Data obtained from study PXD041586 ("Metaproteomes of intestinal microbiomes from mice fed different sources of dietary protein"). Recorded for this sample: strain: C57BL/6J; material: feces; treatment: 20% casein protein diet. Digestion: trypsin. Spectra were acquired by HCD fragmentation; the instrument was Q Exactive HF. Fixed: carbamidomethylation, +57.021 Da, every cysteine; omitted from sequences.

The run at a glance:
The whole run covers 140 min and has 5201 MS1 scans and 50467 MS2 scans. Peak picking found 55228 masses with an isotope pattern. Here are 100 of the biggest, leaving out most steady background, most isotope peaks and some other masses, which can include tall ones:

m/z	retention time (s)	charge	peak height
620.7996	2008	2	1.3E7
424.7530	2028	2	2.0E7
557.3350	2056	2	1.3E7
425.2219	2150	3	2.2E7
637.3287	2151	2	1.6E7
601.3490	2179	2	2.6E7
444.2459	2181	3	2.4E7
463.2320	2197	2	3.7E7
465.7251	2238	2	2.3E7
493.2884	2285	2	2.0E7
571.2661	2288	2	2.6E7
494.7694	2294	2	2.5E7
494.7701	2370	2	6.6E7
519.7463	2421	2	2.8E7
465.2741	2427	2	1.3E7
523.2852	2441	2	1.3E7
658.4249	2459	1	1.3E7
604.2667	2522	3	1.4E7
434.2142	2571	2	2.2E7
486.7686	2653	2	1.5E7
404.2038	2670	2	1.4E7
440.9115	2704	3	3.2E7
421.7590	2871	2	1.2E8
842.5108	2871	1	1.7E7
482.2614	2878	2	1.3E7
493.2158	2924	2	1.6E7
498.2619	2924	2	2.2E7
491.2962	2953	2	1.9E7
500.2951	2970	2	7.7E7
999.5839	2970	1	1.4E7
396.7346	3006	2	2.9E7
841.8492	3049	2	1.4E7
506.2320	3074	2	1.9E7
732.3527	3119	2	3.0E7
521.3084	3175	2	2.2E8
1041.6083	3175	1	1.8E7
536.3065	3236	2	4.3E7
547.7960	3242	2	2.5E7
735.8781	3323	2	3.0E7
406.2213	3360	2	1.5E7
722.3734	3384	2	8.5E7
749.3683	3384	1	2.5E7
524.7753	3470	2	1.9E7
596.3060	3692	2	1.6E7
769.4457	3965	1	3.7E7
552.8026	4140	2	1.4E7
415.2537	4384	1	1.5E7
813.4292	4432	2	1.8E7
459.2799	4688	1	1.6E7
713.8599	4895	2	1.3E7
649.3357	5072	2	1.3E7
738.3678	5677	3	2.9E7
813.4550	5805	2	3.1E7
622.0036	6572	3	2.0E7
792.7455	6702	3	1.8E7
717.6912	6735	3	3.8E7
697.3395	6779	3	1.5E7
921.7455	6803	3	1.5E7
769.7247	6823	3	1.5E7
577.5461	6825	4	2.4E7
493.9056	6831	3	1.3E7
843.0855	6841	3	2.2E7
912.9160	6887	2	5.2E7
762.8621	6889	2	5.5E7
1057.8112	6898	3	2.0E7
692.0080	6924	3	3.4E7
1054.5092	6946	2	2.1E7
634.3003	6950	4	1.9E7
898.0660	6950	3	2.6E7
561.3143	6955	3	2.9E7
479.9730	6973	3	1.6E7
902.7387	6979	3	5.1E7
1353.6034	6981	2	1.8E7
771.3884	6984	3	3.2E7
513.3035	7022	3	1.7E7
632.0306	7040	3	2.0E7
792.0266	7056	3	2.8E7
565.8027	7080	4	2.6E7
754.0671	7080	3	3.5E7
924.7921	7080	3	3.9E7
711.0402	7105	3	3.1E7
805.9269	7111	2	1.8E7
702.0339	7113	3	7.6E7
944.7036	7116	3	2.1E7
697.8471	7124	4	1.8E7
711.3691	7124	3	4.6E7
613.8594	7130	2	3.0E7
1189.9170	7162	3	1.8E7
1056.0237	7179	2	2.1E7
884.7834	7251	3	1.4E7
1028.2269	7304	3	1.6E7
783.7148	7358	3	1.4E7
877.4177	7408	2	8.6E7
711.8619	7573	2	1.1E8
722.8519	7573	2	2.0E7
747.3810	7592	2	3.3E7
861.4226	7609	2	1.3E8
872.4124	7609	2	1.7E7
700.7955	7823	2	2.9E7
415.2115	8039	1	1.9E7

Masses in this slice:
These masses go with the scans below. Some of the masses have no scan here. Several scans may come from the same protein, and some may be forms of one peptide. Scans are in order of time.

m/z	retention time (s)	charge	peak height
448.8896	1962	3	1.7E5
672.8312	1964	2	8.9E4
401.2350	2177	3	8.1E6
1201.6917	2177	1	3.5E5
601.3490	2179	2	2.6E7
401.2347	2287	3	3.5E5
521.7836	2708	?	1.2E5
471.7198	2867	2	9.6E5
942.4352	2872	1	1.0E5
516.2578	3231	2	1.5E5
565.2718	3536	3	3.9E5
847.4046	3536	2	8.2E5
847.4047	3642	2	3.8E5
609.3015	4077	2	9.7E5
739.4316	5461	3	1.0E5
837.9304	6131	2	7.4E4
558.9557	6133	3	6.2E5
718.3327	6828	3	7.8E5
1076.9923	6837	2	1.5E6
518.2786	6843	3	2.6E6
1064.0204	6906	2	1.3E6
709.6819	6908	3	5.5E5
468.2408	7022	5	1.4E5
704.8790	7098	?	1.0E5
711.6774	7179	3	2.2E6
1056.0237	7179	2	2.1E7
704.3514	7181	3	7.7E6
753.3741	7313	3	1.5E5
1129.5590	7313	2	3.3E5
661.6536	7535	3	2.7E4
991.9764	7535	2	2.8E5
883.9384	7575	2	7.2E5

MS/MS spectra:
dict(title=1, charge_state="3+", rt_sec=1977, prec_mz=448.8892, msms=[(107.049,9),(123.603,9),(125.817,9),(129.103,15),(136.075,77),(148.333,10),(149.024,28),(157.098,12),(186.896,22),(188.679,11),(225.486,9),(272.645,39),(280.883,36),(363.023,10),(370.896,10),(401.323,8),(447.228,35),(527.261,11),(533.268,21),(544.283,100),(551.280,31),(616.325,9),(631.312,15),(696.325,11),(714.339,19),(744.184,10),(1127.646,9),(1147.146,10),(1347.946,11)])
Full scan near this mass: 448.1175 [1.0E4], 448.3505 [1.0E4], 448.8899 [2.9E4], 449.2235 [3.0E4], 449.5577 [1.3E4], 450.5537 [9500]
Peptide call: KTASYYSPSGQR (90%)
Protein: Intelectin-1a (Itln1, O88310, Mus musculus)
Peak labels: 544.283 y5 | 136.075 Imm-Y | 272.645 y5^2 | 447.228 y4 | 551.280 b5 | 533.268 b5-H2O | 714.339 b6 | 631.312 y6 | 696.325 b6-H2O | 527.261 y5-NH3

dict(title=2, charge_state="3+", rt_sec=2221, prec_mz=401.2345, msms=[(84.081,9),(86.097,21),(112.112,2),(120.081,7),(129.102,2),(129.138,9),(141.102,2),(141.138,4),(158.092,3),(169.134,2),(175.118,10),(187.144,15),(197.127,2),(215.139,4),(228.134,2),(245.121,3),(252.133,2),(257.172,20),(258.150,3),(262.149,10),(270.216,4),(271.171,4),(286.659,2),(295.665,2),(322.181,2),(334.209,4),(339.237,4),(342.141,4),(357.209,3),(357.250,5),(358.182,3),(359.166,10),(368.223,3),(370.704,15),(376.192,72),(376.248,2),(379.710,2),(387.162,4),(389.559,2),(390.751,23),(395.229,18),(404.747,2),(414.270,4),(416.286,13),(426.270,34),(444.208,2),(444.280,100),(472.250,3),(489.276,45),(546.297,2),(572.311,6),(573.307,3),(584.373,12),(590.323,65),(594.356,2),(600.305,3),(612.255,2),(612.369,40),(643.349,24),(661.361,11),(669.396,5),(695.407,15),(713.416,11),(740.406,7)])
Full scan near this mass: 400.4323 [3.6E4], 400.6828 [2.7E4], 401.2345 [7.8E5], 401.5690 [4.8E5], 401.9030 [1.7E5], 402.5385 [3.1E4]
Peptide call: VLNLTATVQSR (99%)
Protein: Aldehyde dehydrogenase (ALDH3A2, A0A3Q1LV44, Bos taurus)
Peak labels: 590.323 y5 | 489.276 y4 | 612.369 b6 | 643.349 y6-H2O | 86.097 Imm-L/I | 395.229 parent-H2O^3 | 187.144 int(LT-CO) | 695.407 b7-H2O | 584.373 a6 | 661.361 y6 | 713.416 b7 | 262.149 y2 | 175.118 y1 | 572.311 y5-H2O | 215.139 int(LT) | 158.092 y1-NH3 | 472.250 y4-NH3 | 245.121 y2-NH3 | 322.181 y6-H2O^2 | 228.134 int(LN) | 594.356 b6-H2O | 197.127 int(LT-H2O) | 295.665 y5^2 | 286.659 y5-H2O^2

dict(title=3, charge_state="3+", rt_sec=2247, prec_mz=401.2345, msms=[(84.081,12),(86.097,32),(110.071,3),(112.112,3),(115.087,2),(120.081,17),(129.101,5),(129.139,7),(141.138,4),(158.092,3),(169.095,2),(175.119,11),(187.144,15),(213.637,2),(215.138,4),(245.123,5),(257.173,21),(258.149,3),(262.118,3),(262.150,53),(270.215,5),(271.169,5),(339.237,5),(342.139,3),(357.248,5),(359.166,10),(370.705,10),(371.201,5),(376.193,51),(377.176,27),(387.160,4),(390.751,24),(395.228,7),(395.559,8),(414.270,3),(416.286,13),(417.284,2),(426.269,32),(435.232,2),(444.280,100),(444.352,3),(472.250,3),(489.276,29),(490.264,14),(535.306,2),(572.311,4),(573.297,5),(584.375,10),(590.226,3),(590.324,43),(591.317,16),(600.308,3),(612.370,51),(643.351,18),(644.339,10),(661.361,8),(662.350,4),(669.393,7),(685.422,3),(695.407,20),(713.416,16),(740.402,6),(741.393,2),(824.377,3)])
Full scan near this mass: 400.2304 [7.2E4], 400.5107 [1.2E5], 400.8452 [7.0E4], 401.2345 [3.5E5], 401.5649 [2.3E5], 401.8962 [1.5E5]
The same precursor as scan 2 and at about the same time. The peaks in common include that scan's b6, b7, y1, y2, y4, y5 and y6.
Peptide call: VLNLTATVQSR (99%)
Protein: Aldehyde dehydrogenase (ALDH3A2, A0A3Q1LV44, Bos taurus)
Peak labels: 262.150 y2 | 612.370 b6 | 590.324 y5 | 86.097 Imm-L/I | 489.276 y4 | 695.407 b7-H2O | 643.351 y6-H2O | 713.416 b7 | 187.144 int(LT-CO) | 175.119 y1 | 584.375 a6 | 644.339 y6-NH3 | 395.559 parent-NH3^3 | 661.361 y6 | 395.228 parent-H2O^3 | 245.123 y2-NH3 | 573.297 y5-NH3 | 572.311 y5-H2O | 215.138 int(LT) | 472.250 y4-NH3 | 685.422 a7 | 158.092 y1-NH3

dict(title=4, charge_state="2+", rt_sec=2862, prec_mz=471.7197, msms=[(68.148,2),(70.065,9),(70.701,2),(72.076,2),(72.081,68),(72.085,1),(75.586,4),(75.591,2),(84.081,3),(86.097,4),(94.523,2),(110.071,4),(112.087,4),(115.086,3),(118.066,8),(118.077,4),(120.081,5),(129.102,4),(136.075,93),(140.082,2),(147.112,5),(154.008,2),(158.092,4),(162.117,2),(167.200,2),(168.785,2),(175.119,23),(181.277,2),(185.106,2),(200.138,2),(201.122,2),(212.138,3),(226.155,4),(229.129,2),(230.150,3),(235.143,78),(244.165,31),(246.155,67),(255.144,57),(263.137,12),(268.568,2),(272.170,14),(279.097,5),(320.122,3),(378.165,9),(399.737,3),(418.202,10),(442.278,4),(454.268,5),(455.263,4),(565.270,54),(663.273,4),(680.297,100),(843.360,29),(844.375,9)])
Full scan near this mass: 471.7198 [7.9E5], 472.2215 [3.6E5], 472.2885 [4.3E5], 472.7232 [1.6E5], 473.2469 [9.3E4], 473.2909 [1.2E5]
Peptide call: VYDFGDAR (99%)
Protein: Intelectin-1a (Itln1, O88310, Mus musculus)
Peak labels: 680.297 y6 | 136.075 Imm-Y | 235.143 a2 | 72.081 Imm-V | 246.155 y2 | 565.270 y5 | 843.360 y7 | 175.119 y1 | 263.137 b2 | 418.202 y4 | 378.165 b3 | 279.097 int(YD) | 120.081 Imm-F | 158.092 y1-NH3 | 112.087 Imm-R-NH3 | 663.273 y6-NH3 | 320.122 int(DFG) | 229.129 y2-NH3

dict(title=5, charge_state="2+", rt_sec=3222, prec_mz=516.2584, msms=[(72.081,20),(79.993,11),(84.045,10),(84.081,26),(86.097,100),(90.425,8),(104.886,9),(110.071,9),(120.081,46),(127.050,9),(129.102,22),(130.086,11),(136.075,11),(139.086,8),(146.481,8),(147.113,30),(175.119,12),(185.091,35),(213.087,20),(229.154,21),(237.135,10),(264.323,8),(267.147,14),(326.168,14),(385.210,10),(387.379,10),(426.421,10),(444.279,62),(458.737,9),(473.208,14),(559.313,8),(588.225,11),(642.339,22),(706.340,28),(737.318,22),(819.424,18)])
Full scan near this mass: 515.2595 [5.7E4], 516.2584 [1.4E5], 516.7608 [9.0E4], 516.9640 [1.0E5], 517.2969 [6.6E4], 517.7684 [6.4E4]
Peptide call: DPLM(+15.99)DPSLK (99%)
Protein: Intestinal-type alkaline phosphatase (Iap, P24822, Mus musculus)
Peak labels: 86.097 Imm-L/I | 444.279 y4 | 185.091 a2 | 147.113 y1 | 706.340 y6 | 84.081 Imm-K-NH3 | 129.102 y1-H2O | 642.339 y6-CH4SO | 213.087 b2 | 819.424 y7 | 473.208 b4 | 326.168 b3 | 588.225 b5 | 130.086 y1-NH3 | 458.737 y8^2 | 559.313 y5

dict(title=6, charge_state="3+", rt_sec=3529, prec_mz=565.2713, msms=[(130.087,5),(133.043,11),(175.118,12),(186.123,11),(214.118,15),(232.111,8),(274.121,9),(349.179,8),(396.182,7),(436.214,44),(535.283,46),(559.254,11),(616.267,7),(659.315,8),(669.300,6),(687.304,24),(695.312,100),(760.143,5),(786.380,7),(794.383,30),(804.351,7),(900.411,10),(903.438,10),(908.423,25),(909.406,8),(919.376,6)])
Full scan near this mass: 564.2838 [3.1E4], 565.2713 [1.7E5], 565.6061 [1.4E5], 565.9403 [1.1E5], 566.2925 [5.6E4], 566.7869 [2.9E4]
Peptide call: LCEGVGAVNVCVSSSR (99%)
Protein: Keratin, type II cuticular Hb1 (Krt81, Q9ERE2, Mus musculus) (or a close relative), a common contaminant
Peak labels: 695.312 y6 | 535.283 y5 | 436.214 y4 | 794.383 y7 | 908.423 y8 | 687.304 b7 | 214.118 int(VN) | 175.118 y1 | 133.043 Imm-C(cam) | 186.123 int(VN-CO) | 559.254 b5 | 900.411 b9 | 274.121 b2 | 349.179 y3 | 659.315 a7 | 616.267 b6 | 786.380 b8 | 669.300 b7-H2O

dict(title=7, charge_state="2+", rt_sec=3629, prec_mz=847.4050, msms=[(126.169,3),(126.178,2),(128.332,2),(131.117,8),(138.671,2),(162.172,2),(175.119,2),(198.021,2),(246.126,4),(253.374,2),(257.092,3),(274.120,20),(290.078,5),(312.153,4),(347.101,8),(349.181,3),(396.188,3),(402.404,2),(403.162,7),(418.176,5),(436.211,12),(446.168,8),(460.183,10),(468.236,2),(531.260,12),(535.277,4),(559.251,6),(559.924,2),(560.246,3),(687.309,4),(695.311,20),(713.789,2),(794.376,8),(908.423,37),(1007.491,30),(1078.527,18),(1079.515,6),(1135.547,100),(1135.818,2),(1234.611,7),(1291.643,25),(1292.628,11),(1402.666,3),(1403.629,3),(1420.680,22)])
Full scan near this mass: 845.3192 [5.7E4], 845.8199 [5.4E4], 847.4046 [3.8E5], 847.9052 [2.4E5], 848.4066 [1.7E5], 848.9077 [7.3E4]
Same neutral mass as scan 6, in a different charge state, but 2 min later. Recurring here: that scan's b7, y1, y3, y4, y5, y6, y7 and y8.
Peptide call: LCEGVGAVNVCVSSSR (99%)
Protein: Keratin, type II cuticular Hb1 (Krt81, Q9ERE2, Mus musculus) (or a close relative), a common contaminant
Peak labels: 1135.547 y11 | 908.423 y8 | 1007.491 y9 | 1291.643 y13 | 1420.680 y14 | 695.311 y6 | 274.120 b2 | 1078.527 y10 | 436.211 y4 | 531.260 y10-NH3^2 | 460.183 b4 | 794.376 y7 | 446.168 int(CEGV) | 347.101 int(CEG) | 1234.611 y12 | 403.162 b3 | 559.251 b5 | 290.078 int(CE) | 535.277 y5 | 246.126 a2 | 687.309 b7 | 1402.666 y14-H2O | 349.181 y3 | 175.119 y1

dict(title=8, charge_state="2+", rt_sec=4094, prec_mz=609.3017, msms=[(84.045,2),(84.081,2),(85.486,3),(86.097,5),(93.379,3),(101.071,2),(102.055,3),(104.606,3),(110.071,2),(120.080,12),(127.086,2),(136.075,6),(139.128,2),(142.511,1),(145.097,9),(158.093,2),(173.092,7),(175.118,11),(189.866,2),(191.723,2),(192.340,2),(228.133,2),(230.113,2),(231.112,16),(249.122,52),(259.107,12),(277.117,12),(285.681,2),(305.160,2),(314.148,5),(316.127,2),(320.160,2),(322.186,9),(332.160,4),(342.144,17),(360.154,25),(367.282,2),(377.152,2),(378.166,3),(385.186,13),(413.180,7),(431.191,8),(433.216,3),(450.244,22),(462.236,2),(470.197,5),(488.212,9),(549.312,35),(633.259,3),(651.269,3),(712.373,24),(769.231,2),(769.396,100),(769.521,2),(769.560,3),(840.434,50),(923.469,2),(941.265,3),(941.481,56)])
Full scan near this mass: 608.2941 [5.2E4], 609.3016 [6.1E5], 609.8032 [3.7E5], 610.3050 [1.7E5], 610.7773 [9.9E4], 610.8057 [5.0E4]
Peptide call: EFTAGYVQFR (99%)
Protein: Intelectin-1a (Itln1, O88310, Mus musculus) (or a close relative)
Peak labels: 769.396 y6 | 941.481 y8 | 249.122 a2 | 840.434 y7 | 549.312 y4 | 360.154 b3-H2O | 712.373 y5 | 450.244 y3 | 277.117 b2 | 120.080 Imm-F | 259.107 b2-H2O | 175.118 y1 | 322.186 y2 | 488.212 b5-H2O | 145.097 int(TA-CO) | 431.191 b4-H2O | 173.092 int(TA) | 136.075 Imm-Y | 433.216 y3-NH3 | 102.055 a1 | 651.269 b6-H2O | 378.166 b3 | 305.160 y2-NH3 | 230.113 int(TAG) | 320.160 int(FTA) | 462.236 y8-H2O^2 | 84.045 Imm-E-H2O | 101.071 Imm-Q | 158.093 y1-NH3 | 923.469 y8-H2O | 228.133 int(VQ)

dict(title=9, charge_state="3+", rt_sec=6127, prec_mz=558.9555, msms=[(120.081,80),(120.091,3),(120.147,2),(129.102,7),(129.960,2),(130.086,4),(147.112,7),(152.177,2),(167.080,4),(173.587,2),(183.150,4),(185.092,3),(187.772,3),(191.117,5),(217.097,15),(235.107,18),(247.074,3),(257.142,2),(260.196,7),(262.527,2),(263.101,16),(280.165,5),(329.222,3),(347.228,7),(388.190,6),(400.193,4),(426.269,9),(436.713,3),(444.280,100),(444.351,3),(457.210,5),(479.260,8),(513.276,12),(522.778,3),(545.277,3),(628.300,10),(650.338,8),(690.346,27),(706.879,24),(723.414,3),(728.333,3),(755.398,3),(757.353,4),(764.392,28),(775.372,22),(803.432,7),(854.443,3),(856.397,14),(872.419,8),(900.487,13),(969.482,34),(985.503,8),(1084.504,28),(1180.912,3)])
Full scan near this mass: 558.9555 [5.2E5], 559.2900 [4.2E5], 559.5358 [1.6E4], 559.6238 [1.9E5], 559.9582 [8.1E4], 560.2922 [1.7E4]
Peptide call: FDIQRDPLMDPSLK (99%)
Protein: Intestinal-type alkaline phosphatase (Iap, P24822, Mus musculus)
Peak labels: 444.280 y4 | 120.081 Imm-F | 764.392 y13^2 | 690.346 y6 | 706.879 y12^2 | 775.372 b6 | 235.107 a2 | 263.101 b2 | 900.487 y8 | 513.276 int(DIQR) | 426.269 y4-H2O | 985.503 b8 | 650.338 y11^2 | 872.419 b7 | 147.112 y1 | 129.102 y1-H2O | 260.196 y2 | 803.432 y7 | 347.228 y3 | 388.190 b6^2 | 457.210 int(DPLM) | 167.080 int(PS-H2O) | 757.353 b6-H2O | 130.086 y1-NH3 | 400.193 int(QRD) | 436.713 b7^2 | 247.074 int(MD) | 185.092 int(PS)

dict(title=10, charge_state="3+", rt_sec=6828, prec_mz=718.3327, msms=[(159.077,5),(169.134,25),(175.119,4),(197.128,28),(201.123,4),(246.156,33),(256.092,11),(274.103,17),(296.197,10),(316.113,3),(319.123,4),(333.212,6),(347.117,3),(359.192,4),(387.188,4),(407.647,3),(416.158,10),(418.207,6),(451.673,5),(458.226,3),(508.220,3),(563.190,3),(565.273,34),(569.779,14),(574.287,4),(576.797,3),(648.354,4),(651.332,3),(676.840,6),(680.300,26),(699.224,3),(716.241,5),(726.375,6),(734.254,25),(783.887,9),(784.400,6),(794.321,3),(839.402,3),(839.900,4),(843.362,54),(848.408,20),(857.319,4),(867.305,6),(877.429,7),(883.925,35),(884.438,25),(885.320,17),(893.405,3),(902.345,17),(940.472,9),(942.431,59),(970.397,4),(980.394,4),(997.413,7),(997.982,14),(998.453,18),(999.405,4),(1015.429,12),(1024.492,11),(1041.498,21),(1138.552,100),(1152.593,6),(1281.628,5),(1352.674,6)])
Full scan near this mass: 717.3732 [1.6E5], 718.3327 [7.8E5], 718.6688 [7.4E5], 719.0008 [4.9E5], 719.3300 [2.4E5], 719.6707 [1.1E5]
Relative to scan 4, this peptide measures about 1210.55 Da heavier. Recurring here: scan 4's y1, y2, y4, y5, y6 and y7.
Peptide call: CWTDNGPALPVVYDFGDAR (99%)
Protein: Intelectin-1a (Itln1, O88310, Mus musculus)
Peak labels: 1138.552 y10 | 942.431 y8 | 843.362 y7 | 565.273 y5 | 246.156 y2 | 197.128 int(PV) | 680.300 y6 | 734.254 b6 | 169.134 int(PV-CO) | 1041.498 y9 | 885.320 b8-NH3 | 902.345 b8 | 569.779 y10^2 | 1015.429 b9 | 296.197 int(PVV) | 997.413 b9-H2O | 418.207 y4 | 716.241 b6-H2O | 175.119 y1 | 574.287 int(PVVYD) | 319.123 a2 | 563.190 b4 | 347.117 b2

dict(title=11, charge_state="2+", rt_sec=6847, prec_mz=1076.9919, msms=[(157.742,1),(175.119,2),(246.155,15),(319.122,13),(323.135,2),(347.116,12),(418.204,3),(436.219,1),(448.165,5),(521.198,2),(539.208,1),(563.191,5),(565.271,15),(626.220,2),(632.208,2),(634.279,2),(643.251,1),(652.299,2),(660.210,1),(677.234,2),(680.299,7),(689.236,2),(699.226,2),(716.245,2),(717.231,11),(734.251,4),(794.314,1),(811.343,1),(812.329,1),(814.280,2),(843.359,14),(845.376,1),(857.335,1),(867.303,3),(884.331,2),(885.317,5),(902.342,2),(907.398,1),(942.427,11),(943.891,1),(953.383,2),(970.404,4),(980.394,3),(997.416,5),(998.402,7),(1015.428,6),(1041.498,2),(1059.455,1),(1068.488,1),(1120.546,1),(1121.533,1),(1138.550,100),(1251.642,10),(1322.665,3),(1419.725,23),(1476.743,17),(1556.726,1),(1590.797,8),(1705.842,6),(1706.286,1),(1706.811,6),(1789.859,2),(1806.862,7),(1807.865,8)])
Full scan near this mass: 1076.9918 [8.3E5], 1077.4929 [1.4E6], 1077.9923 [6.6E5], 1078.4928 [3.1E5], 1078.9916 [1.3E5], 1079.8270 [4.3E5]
The same neutral mass as scan 10, at another charge and at about the same time. Recurring here: that scan's y2, y4, y5, y6, y7, y8, y9 and y10.
Peptide call: CWTDNGPALPVVYDFGDAR (99%)
Protein: Intelectin-1a (Itln1, O88310, Mus musculus)
Peak labels: 1138.550 y10 | 1419.725 y13 | 1476.743 y14 | 246.155 y2 | 565.271 y5 | 843.359 y7 | 319.122 a2 | 347.116 b2 | 942.427 y8 | 717.231 b6-NH3 | 1251.642 y11 | 1807.865 y17 iso1 | 1590.797 y15 | 680.299 y6 | 998.402 b9-NH3 | 1806.862 y17 | 1015.428 b9 | 885.317 b8-NH3 | 448.165 b3 | 997.416 b9-H2O | 563.191 b4 | 734.251 b6 | 418.204 y4 | 1322.665 y12 | 902.342 b8 | 716.245 b6-H2O | 175.119 y1 | 884.331 b8-H2O | 814.280 b7-NH3 | 677.234 b5 | 1041.498 y9 | 1121.533 y10-NH3 | 1120.546 y10-H2O | 660.210 b5-NH3

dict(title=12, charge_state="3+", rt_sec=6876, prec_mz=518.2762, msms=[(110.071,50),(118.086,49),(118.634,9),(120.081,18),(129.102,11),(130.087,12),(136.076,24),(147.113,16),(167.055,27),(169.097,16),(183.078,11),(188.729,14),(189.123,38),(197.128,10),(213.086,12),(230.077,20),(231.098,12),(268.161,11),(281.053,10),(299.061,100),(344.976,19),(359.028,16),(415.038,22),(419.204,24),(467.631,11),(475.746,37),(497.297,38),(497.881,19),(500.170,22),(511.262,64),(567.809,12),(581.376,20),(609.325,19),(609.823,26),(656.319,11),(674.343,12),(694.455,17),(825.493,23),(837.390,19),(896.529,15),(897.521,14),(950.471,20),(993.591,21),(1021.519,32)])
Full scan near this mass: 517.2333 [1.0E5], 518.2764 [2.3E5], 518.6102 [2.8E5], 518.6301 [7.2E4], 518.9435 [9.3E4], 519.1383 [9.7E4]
Peptide call: GHHLGTAYLALTEAV (99%)
Protein: Intestinal-type alkaline phosphatase (Iap, P24822, Mus musculus)
Peak labels: 511.262 b10^2 | 110.071 Imm-H | 118.086 y1 | 189.123 y2 | 475.746 b9^2 | 1021.519 b10 | 609.823 b12-H2O^2 iso1 | 419.204 b8^2 | 136.076 Imm-Y | 950.471 b9 | 609.325 b12-H2O^2 | 837.390 b8 | 674.343 b7 | 231.098 int(TE) | 567.809 b11^2 | 213.086 int(TE-H2O) | 656.319 b7-H2O

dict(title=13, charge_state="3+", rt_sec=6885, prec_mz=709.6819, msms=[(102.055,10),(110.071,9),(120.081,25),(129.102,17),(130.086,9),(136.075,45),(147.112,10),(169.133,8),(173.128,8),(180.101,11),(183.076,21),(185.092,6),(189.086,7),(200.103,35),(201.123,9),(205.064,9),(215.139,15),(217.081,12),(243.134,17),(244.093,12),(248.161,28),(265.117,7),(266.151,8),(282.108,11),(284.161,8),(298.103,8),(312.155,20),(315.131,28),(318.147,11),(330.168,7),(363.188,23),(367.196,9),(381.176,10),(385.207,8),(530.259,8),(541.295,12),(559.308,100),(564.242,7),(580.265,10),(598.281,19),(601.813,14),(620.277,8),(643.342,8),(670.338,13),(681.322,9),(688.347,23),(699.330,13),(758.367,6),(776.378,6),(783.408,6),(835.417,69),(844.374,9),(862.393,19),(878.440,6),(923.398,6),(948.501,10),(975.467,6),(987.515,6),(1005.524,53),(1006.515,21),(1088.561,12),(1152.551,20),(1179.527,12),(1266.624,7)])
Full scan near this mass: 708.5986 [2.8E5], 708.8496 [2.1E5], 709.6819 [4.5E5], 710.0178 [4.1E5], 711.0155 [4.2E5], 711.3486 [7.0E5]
Peptide call: AQDPSVTYLM(+15.99)GLFEPVDTK (99%)
Protein: Intestinal-type alkaline phosphatase (Iap, P24822, Mus musculus)
Peak labels: 559.308 y5 | 835.417 y7 | 1005.524 y9 | 136.075 Imm-Y | 200.103 b2 | 315.131 b3 | 248.161 y2 | 120.081 Imm-F | 688.347 y6 | 363.188 y3 | 183.076 b2-NH3 | 312.155 int(PVD) | 1152.551 y10 | 598.281 b6 | 862.393 b8 | 129.102 y1-H2O | 670.338 y6-H2O | 699.330 b7 | 217.081 int(DT) | 1179.527 b11 | 244.093 int(QD) | 541.295 y5-H2O | 1088.561 y10-CH4SO | 318.147 int(LM(+15.99)G) | 147.112 y1 | 948.501 y8 | 102.055 Imm-E | 130.086 y1-NH3 | 681.322 b7-H2O | 844.374 b8-H2O | 205.064 int(M(+15.99)G) | 201.123 int(VT) | 284.161 int(PSV) | 385.207 int(PSVT) | 298.103 b3-NH3 | 173.128 int(VT-CO) | 266.151 int(PSV-H2O) | 265.117 int(TY) | 189.086 int(DT-CO) | 987.515 y9-H2O | 185.092 int(PS)

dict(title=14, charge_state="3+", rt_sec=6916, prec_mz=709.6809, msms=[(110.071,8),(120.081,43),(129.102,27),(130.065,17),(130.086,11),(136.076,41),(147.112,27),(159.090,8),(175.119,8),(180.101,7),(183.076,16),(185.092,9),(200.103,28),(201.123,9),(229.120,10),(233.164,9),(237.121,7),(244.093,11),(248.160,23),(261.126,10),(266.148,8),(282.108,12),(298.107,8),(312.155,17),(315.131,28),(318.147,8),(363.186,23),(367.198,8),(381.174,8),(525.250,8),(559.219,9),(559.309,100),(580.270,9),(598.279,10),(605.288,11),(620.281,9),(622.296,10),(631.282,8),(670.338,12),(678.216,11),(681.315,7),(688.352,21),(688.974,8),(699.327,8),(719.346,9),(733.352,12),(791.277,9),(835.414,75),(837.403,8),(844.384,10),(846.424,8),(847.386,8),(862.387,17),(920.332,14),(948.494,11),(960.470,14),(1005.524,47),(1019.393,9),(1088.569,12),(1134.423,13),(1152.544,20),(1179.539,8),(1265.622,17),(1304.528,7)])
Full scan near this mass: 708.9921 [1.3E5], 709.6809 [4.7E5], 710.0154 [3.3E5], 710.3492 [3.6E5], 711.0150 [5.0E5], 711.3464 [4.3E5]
The same precursor as scan 13. The peaks in common include that scan's y2, y3, y5, y6, y7, y8, y9 and y10.
Peptide call: AQDPSVTYLM(+15.99)GLFEPVDTK (99%)
Protein: Intestinal-type alkaline phosphatase (Iap, P24822, Mus musculus)
Peak labels: 559.309 y5 | 835.414 y7 | 1005.524 y9 | 120.081 Imm-F | 136.076 Imm-Y | 200.103 b2 | 315.131 b3 | 129.102 y1-H2O | 147.112 y1 | 363.186 y3 | 248.160 y2 | 688.352 y6 | 1152.544 y10 | 862.387 b8 | 312.155 int(PVD) | 1265.622 y11 | 183.076 b2-NH3 | 670.338 y6-H2O | 948.494 y8 | 244.093 int(QD) | 130.086 y1-NH3 | 261.126 int(LM(+15.99)) | 598.279 b6 | 844.384 b8-H2O | 580.270 b6-H2O | 201.123 int(VT) | 185.092 int(PS) | 699.327 b7 | 318.147 int(LM(+15.99)G) | 298.107 b3-NH3 | 1179.539 b11 | 681.315 b7-H2O

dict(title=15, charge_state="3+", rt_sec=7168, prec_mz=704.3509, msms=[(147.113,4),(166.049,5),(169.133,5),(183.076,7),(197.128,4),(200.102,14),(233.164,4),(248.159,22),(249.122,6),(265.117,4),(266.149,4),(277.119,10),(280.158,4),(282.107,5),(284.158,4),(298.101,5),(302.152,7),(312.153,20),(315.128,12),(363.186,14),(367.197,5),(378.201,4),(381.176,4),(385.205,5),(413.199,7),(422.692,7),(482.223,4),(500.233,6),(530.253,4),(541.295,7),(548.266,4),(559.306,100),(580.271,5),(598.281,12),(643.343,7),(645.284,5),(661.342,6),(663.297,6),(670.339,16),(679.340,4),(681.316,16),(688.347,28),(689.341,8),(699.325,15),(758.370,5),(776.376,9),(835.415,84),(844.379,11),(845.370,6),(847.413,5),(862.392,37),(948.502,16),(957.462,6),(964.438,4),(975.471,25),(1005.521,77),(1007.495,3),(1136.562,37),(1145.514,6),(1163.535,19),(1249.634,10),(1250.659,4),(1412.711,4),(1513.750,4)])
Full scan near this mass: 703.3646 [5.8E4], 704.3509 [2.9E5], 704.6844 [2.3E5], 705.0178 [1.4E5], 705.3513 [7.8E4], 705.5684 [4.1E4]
Relative to scan 14, this peptide measures about 15.99 Da lighter. Shared peaks include scan 14's y1, y2, y3, y5, y6, y7, y8 and y9. Shifted by that mass: that scan's b11 to 1163.535, y10 to 1136.562, y11 to 1249.634.
Peptide call: AQDPSVTYLMGLFEPVDTK (99%)
Protein: Intestinal-type alkaline phosphatase (Iap, P24822, Mus musculus)
Peak labels: 559.306 y5 | 835.415 y7 | 1005.521 y9 | 1136.562 y10 | 862.392 b8 | 688.347 y6 | 975.471 b9 | 248.159 y2 | 312.153 int(PVD) | 1163.535 b11 | 948.502 y8 | 670.339 y6-H2O | 681.316 b7-H2O | 699.325 b7 | 363.186 y3 | 200.102 b2 | 315.128 b3 | 598.281 b6 | 844.379 b8-H2O | 1249.634 y11 | 277.119 int(FE) | 302.152 int(LMG) | 413.199 int(PVDT) | 183.076 b2-NH3 | 541.295 y5-H2O | 845.370 b8-NH3 | 957.462 b9-H2O | 1145.514 b11-H2O | 249.122 int(FE-CO) | 580.271 b6-H2O | 169.133 int(PV-CO) | 385.205 int(PSVT) | 298.101 b3-NH3 | 197.128 int(PV) | 1412.711 y12 | 284.158 int(PSV) | 378.201 int(TYL) | 265.117 int(TY) | 147.113 y1 | 548.266 int(PSVTY) | 266.149 int(PSV-H2O) | 1513.750 y13 | 280.158 y5^2

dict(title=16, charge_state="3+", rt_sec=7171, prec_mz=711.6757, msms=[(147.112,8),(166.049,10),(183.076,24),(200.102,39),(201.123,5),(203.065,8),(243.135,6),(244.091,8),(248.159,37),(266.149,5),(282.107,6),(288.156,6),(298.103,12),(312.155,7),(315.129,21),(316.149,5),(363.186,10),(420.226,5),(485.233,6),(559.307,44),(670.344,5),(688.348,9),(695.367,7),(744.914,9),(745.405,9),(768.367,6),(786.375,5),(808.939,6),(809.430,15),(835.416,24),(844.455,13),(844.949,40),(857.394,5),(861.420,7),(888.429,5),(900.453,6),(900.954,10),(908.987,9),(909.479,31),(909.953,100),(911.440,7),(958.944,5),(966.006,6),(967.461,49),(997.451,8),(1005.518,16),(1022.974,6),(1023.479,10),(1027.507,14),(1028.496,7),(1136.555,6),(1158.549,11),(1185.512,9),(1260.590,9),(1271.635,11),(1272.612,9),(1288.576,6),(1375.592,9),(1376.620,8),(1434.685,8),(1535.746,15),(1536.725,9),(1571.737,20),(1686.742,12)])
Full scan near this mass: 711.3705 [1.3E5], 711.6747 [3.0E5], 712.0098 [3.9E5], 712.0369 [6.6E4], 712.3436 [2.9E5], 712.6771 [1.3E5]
Peptide call: unidentified

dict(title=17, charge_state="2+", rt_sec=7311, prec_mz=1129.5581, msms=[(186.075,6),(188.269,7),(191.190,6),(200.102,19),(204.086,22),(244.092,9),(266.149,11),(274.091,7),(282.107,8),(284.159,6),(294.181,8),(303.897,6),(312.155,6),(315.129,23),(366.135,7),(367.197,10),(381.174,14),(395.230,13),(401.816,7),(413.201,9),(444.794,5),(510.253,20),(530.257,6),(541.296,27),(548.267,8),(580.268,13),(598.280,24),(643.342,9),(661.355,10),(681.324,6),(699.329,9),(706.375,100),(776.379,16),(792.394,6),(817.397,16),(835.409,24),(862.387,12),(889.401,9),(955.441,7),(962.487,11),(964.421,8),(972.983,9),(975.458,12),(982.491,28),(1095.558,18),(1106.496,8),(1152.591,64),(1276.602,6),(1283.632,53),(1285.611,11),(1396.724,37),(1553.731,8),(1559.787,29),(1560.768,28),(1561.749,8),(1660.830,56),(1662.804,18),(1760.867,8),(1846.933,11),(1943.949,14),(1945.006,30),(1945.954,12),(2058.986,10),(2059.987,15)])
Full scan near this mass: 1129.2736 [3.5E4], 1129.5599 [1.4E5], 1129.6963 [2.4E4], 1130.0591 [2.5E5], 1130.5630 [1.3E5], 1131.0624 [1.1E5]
Compared with scan 15, the neutral mass is about 147.07 Da heavier. Recurring here: scan 15's b2, b3, b6, b7 and b8. Moved by the same mass: that scan's y1 to 294.181 (y2 here), y2 to 395.230 (y3 here), y3 to 510.253 (y4 here), y5 to 706.375 (y6 here), y6 to 835.409 (y7 here).
Peptide call: AQDPSVTYLMGLFEPVDTKF (99%)
Protein: Intestinal-type alkaline phosphatase (Iap, P24822, Mus musculus)
Peak labels: 706.375 y6 | 1152.591 y10 | 1660.830 y14 | 1283.632 y11 | 1396.724 y12 | 1559.787 y13 | 982.491 y8 | 541.296 int(PVDTK) | 598.280 b6 | 835.409 y7 | 315.129 b3 | 510.253 y4 | 200.102 b2 | 1095.558 y9 | 817.397 y7-H2O | 2059.987 y18 iso1 | 1943.949 y17 | 395.230 y3 | 580.268 b6-H2O | 862.387 b8 | 266.149 int(PSV-H2O) | 1846.933 y16 | 2058.986 y18 | 661.355 int(PSVTYL) | 244.092 int(QD) | 699.329 b7 | 413.201 int(PVDT) | 294.181 y2 | 548.267 int(PSVTY) | 1276.602 b12 | 312.155 int(PVD) | 284.159 int(PSV) | 681.324 b7-H2O

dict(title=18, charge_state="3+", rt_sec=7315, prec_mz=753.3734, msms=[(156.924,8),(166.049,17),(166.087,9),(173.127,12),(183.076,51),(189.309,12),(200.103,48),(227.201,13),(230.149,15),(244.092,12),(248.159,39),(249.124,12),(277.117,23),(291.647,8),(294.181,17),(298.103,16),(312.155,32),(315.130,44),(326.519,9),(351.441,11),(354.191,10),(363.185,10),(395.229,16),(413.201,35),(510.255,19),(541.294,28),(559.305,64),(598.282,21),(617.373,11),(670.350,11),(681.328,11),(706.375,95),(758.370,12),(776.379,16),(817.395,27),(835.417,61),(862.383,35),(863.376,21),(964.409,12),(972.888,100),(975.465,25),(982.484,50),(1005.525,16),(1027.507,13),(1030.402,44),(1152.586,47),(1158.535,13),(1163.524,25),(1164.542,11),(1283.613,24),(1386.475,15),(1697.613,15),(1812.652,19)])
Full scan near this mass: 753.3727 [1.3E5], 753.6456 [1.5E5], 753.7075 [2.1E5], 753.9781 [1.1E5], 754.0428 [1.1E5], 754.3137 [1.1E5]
Same neutral mass as scan 17, at another charge and at about the same time. Recurring here: scan 17's y2, y3, y4, y6, y7, y8, y10 and y11.
Peptide call: AQDPSVTYLMGLFEPVDTKF (99%)
Protein: Intestinal-type alkaline phosphatase (Iap, P24822, Mus musculus)
Peak labels: 706.375 y6 | 835.417 y7 | 183.076 b2-NH3 | 982.484 y8 | 200.103 b2 | 1152.586 y10 | 315.130 b3 | 413.201 int(PVDT) | 862.383 b8 | 312.155 int(PVD) | 541.294 int(PVDTK) | 817.395 y7-H2O | 975.465 b9 | 1163.524 b11 | 1283.613 y11 | 277.117 int(FE) | 598.282 b6 | 510.255 y4 | 294.181 y2 | 395.229 y3 | 298.103 b3-NH3 | 230.149 int(TK) | 244.092 int(QD) | 249.124 int(FE-CO) | 681.328 b7-H2O | 166.087 y1

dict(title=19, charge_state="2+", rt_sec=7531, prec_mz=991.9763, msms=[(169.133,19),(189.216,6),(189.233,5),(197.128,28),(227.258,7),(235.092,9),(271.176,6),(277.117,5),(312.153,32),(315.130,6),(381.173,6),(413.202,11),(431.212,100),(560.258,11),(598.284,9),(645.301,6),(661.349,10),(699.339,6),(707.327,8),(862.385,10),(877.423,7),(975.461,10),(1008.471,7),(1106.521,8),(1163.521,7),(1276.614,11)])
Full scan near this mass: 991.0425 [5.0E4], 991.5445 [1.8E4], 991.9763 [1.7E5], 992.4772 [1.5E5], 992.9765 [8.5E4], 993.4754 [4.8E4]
Relative to scan 15, this peptide measures about 128.09 Da lighter. Recurring here: that scan's b3, b6, b7, b8, b9 and b11. Moved by the same mass: scan 15's y3 to 235.092 (y2 here), y5 to 431.212 (y4 here), y6 to 560.258 (y5 here), y7 to 707.327 (y6 here), y9 to 877.423 (y8 here).
Peptide call: AQDPSVTYLMGLFEPVDT (99%)
Protein: Intestinal-type alkaline phosphatase (Iap, P24822, Mus musculus)
Peak labels: 431.212 y4 | 312.153 int(PVD) | 197.128 int(PV) | 169.133 int(PV-CO) | 413.202 y4-H2O | 1276.614 b12 | 560.258 y5 | 862.385 b8 | 975.461 b9 | 235.092 y2 | 598.284 b6 | 1106.521 b10 | 707.327 y6 | 1008.471 y9 | 877.423 y8 | 1163.521 b11 | 315.130 b3 | 699.339 b7 | 277.117 int(FE)

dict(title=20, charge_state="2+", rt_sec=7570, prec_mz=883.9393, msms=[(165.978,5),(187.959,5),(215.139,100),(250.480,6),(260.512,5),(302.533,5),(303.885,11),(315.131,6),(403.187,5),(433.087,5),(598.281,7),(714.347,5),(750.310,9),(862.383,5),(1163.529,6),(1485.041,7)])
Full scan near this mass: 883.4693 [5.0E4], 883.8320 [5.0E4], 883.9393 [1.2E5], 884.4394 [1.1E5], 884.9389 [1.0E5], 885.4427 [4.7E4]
Relative to scan 19, the neutral mass is about 216.07 Da lighter. Shared peaks include scan 19's b3, b6, b8 and b11. Shifted by that mass: that scan's y4 to 215.139 (y2 here).
Peptide call: AQDPSVTYLMGLFEPV (90%)
Protein: Intestinal-type alkaline phosphatase (Iap, P24822, Mus musculus)
Peak labels: 215.139 y2 | 598.281 b6 | 1163.529 b11 | 315.131 b3 | 862.383 b8

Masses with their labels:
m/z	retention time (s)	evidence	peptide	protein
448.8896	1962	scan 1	KTASYYSPSGQR	Itln1
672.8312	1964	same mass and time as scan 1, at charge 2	KTASYYSPSGQR	Itln1
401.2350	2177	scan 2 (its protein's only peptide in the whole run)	VLNLTATVQSR	ALDH3A2 (rests on one peptide)
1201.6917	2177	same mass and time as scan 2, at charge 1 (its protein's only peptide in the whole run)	VLNLTATVQSR	ALDH3A2 (rests on one peptide)
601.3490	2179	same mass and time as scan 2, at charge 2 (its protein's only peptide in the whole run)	VLNLTATVQSR	ALDH3A2 (rests on one peptide)
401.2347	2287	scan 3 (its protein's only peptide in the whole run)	VLNLTATVQSR	ALDH3A2 (rests on one peptide)
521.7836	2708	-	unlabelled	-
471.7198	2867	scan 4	VYDFGDAR	Itln1
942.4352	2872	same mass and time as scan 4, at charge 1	VYDFGDAR	Itln1
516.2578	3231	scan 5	DPLM(+15.99)DPSLK	Iap
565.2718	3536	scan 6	LCEGVGAVNVCVSSSR	Krt81 (or a close relative), a contaminant
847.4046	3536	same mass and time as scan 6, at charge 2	LCEGVGAVNVCVSSSR	Krt81 (or a close relative), a contaminant
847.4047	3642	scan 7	LCEGVGAVNVCVSSSR	Krt81 (or a close relative), a contaminant
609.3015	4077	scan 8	EFTAGYVQFR	Itln1 (or a close relative)
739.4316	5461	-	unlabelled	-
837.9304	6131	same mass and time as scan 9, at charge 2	FDIQRDPLMDPSLK	Iap
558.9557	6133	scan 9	FDIQRDPLMDPSLK	Iap
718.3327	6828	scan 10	CWTDNGPALPVVYDFGDAR	Itln1
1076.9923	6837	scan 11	CWTDNGPALPVVYDFGDAR	Itln1
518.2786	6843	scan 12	GHHLGTAYLALTEAV	Iap
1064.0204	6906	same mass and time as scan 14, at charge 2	AQDPSVTYLM(+15.99)GLFEPVDTK	Iap
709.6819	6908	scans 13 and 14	AQDPSVTYLM(+15.99)GLFEPVDTK	Iap
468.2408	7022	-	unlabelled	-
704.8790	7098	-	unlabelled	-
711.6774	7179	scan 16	unlabelled	-
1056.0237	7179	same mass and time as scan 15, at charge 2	AQDPSVTYLMGLFEPVDTK	Iap
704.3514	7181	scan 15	AQDPSVTYLMGLFEPVDTK	Iap
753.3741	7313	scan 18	AQDPSVTYLMGLFEPVDTKF	Iap
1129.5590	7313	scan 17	AQDPSVTYLMGLFEPVDTKF	Iap
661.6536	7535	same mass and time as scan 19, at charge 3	AQDPSVTYLMGLFEPVDT	Iap
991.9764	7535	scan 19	AQDPSVTYLMGLFEPVDT	Iap
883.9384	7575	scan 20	AQDPSVTYLMGLFEPV	Iap

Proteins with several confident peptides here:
- Scans 1, 4, 8, 10 and 11: 4 peptides of Intelectin-1a (Itln1, O88310, Mus musculus). These scans cover residues 199-239 of its 313 residues. 1 of the peptides could also come from a close relative.
- Scans 5, 9, 12, 13, 14, 15, 17, 18, 19 and 20: 7 peptides of Intestinal-type alkaline phosphatase (Iap, P24822, Mus musculus). These scans cover residues 276-308 and 337-351 of its 559 residues.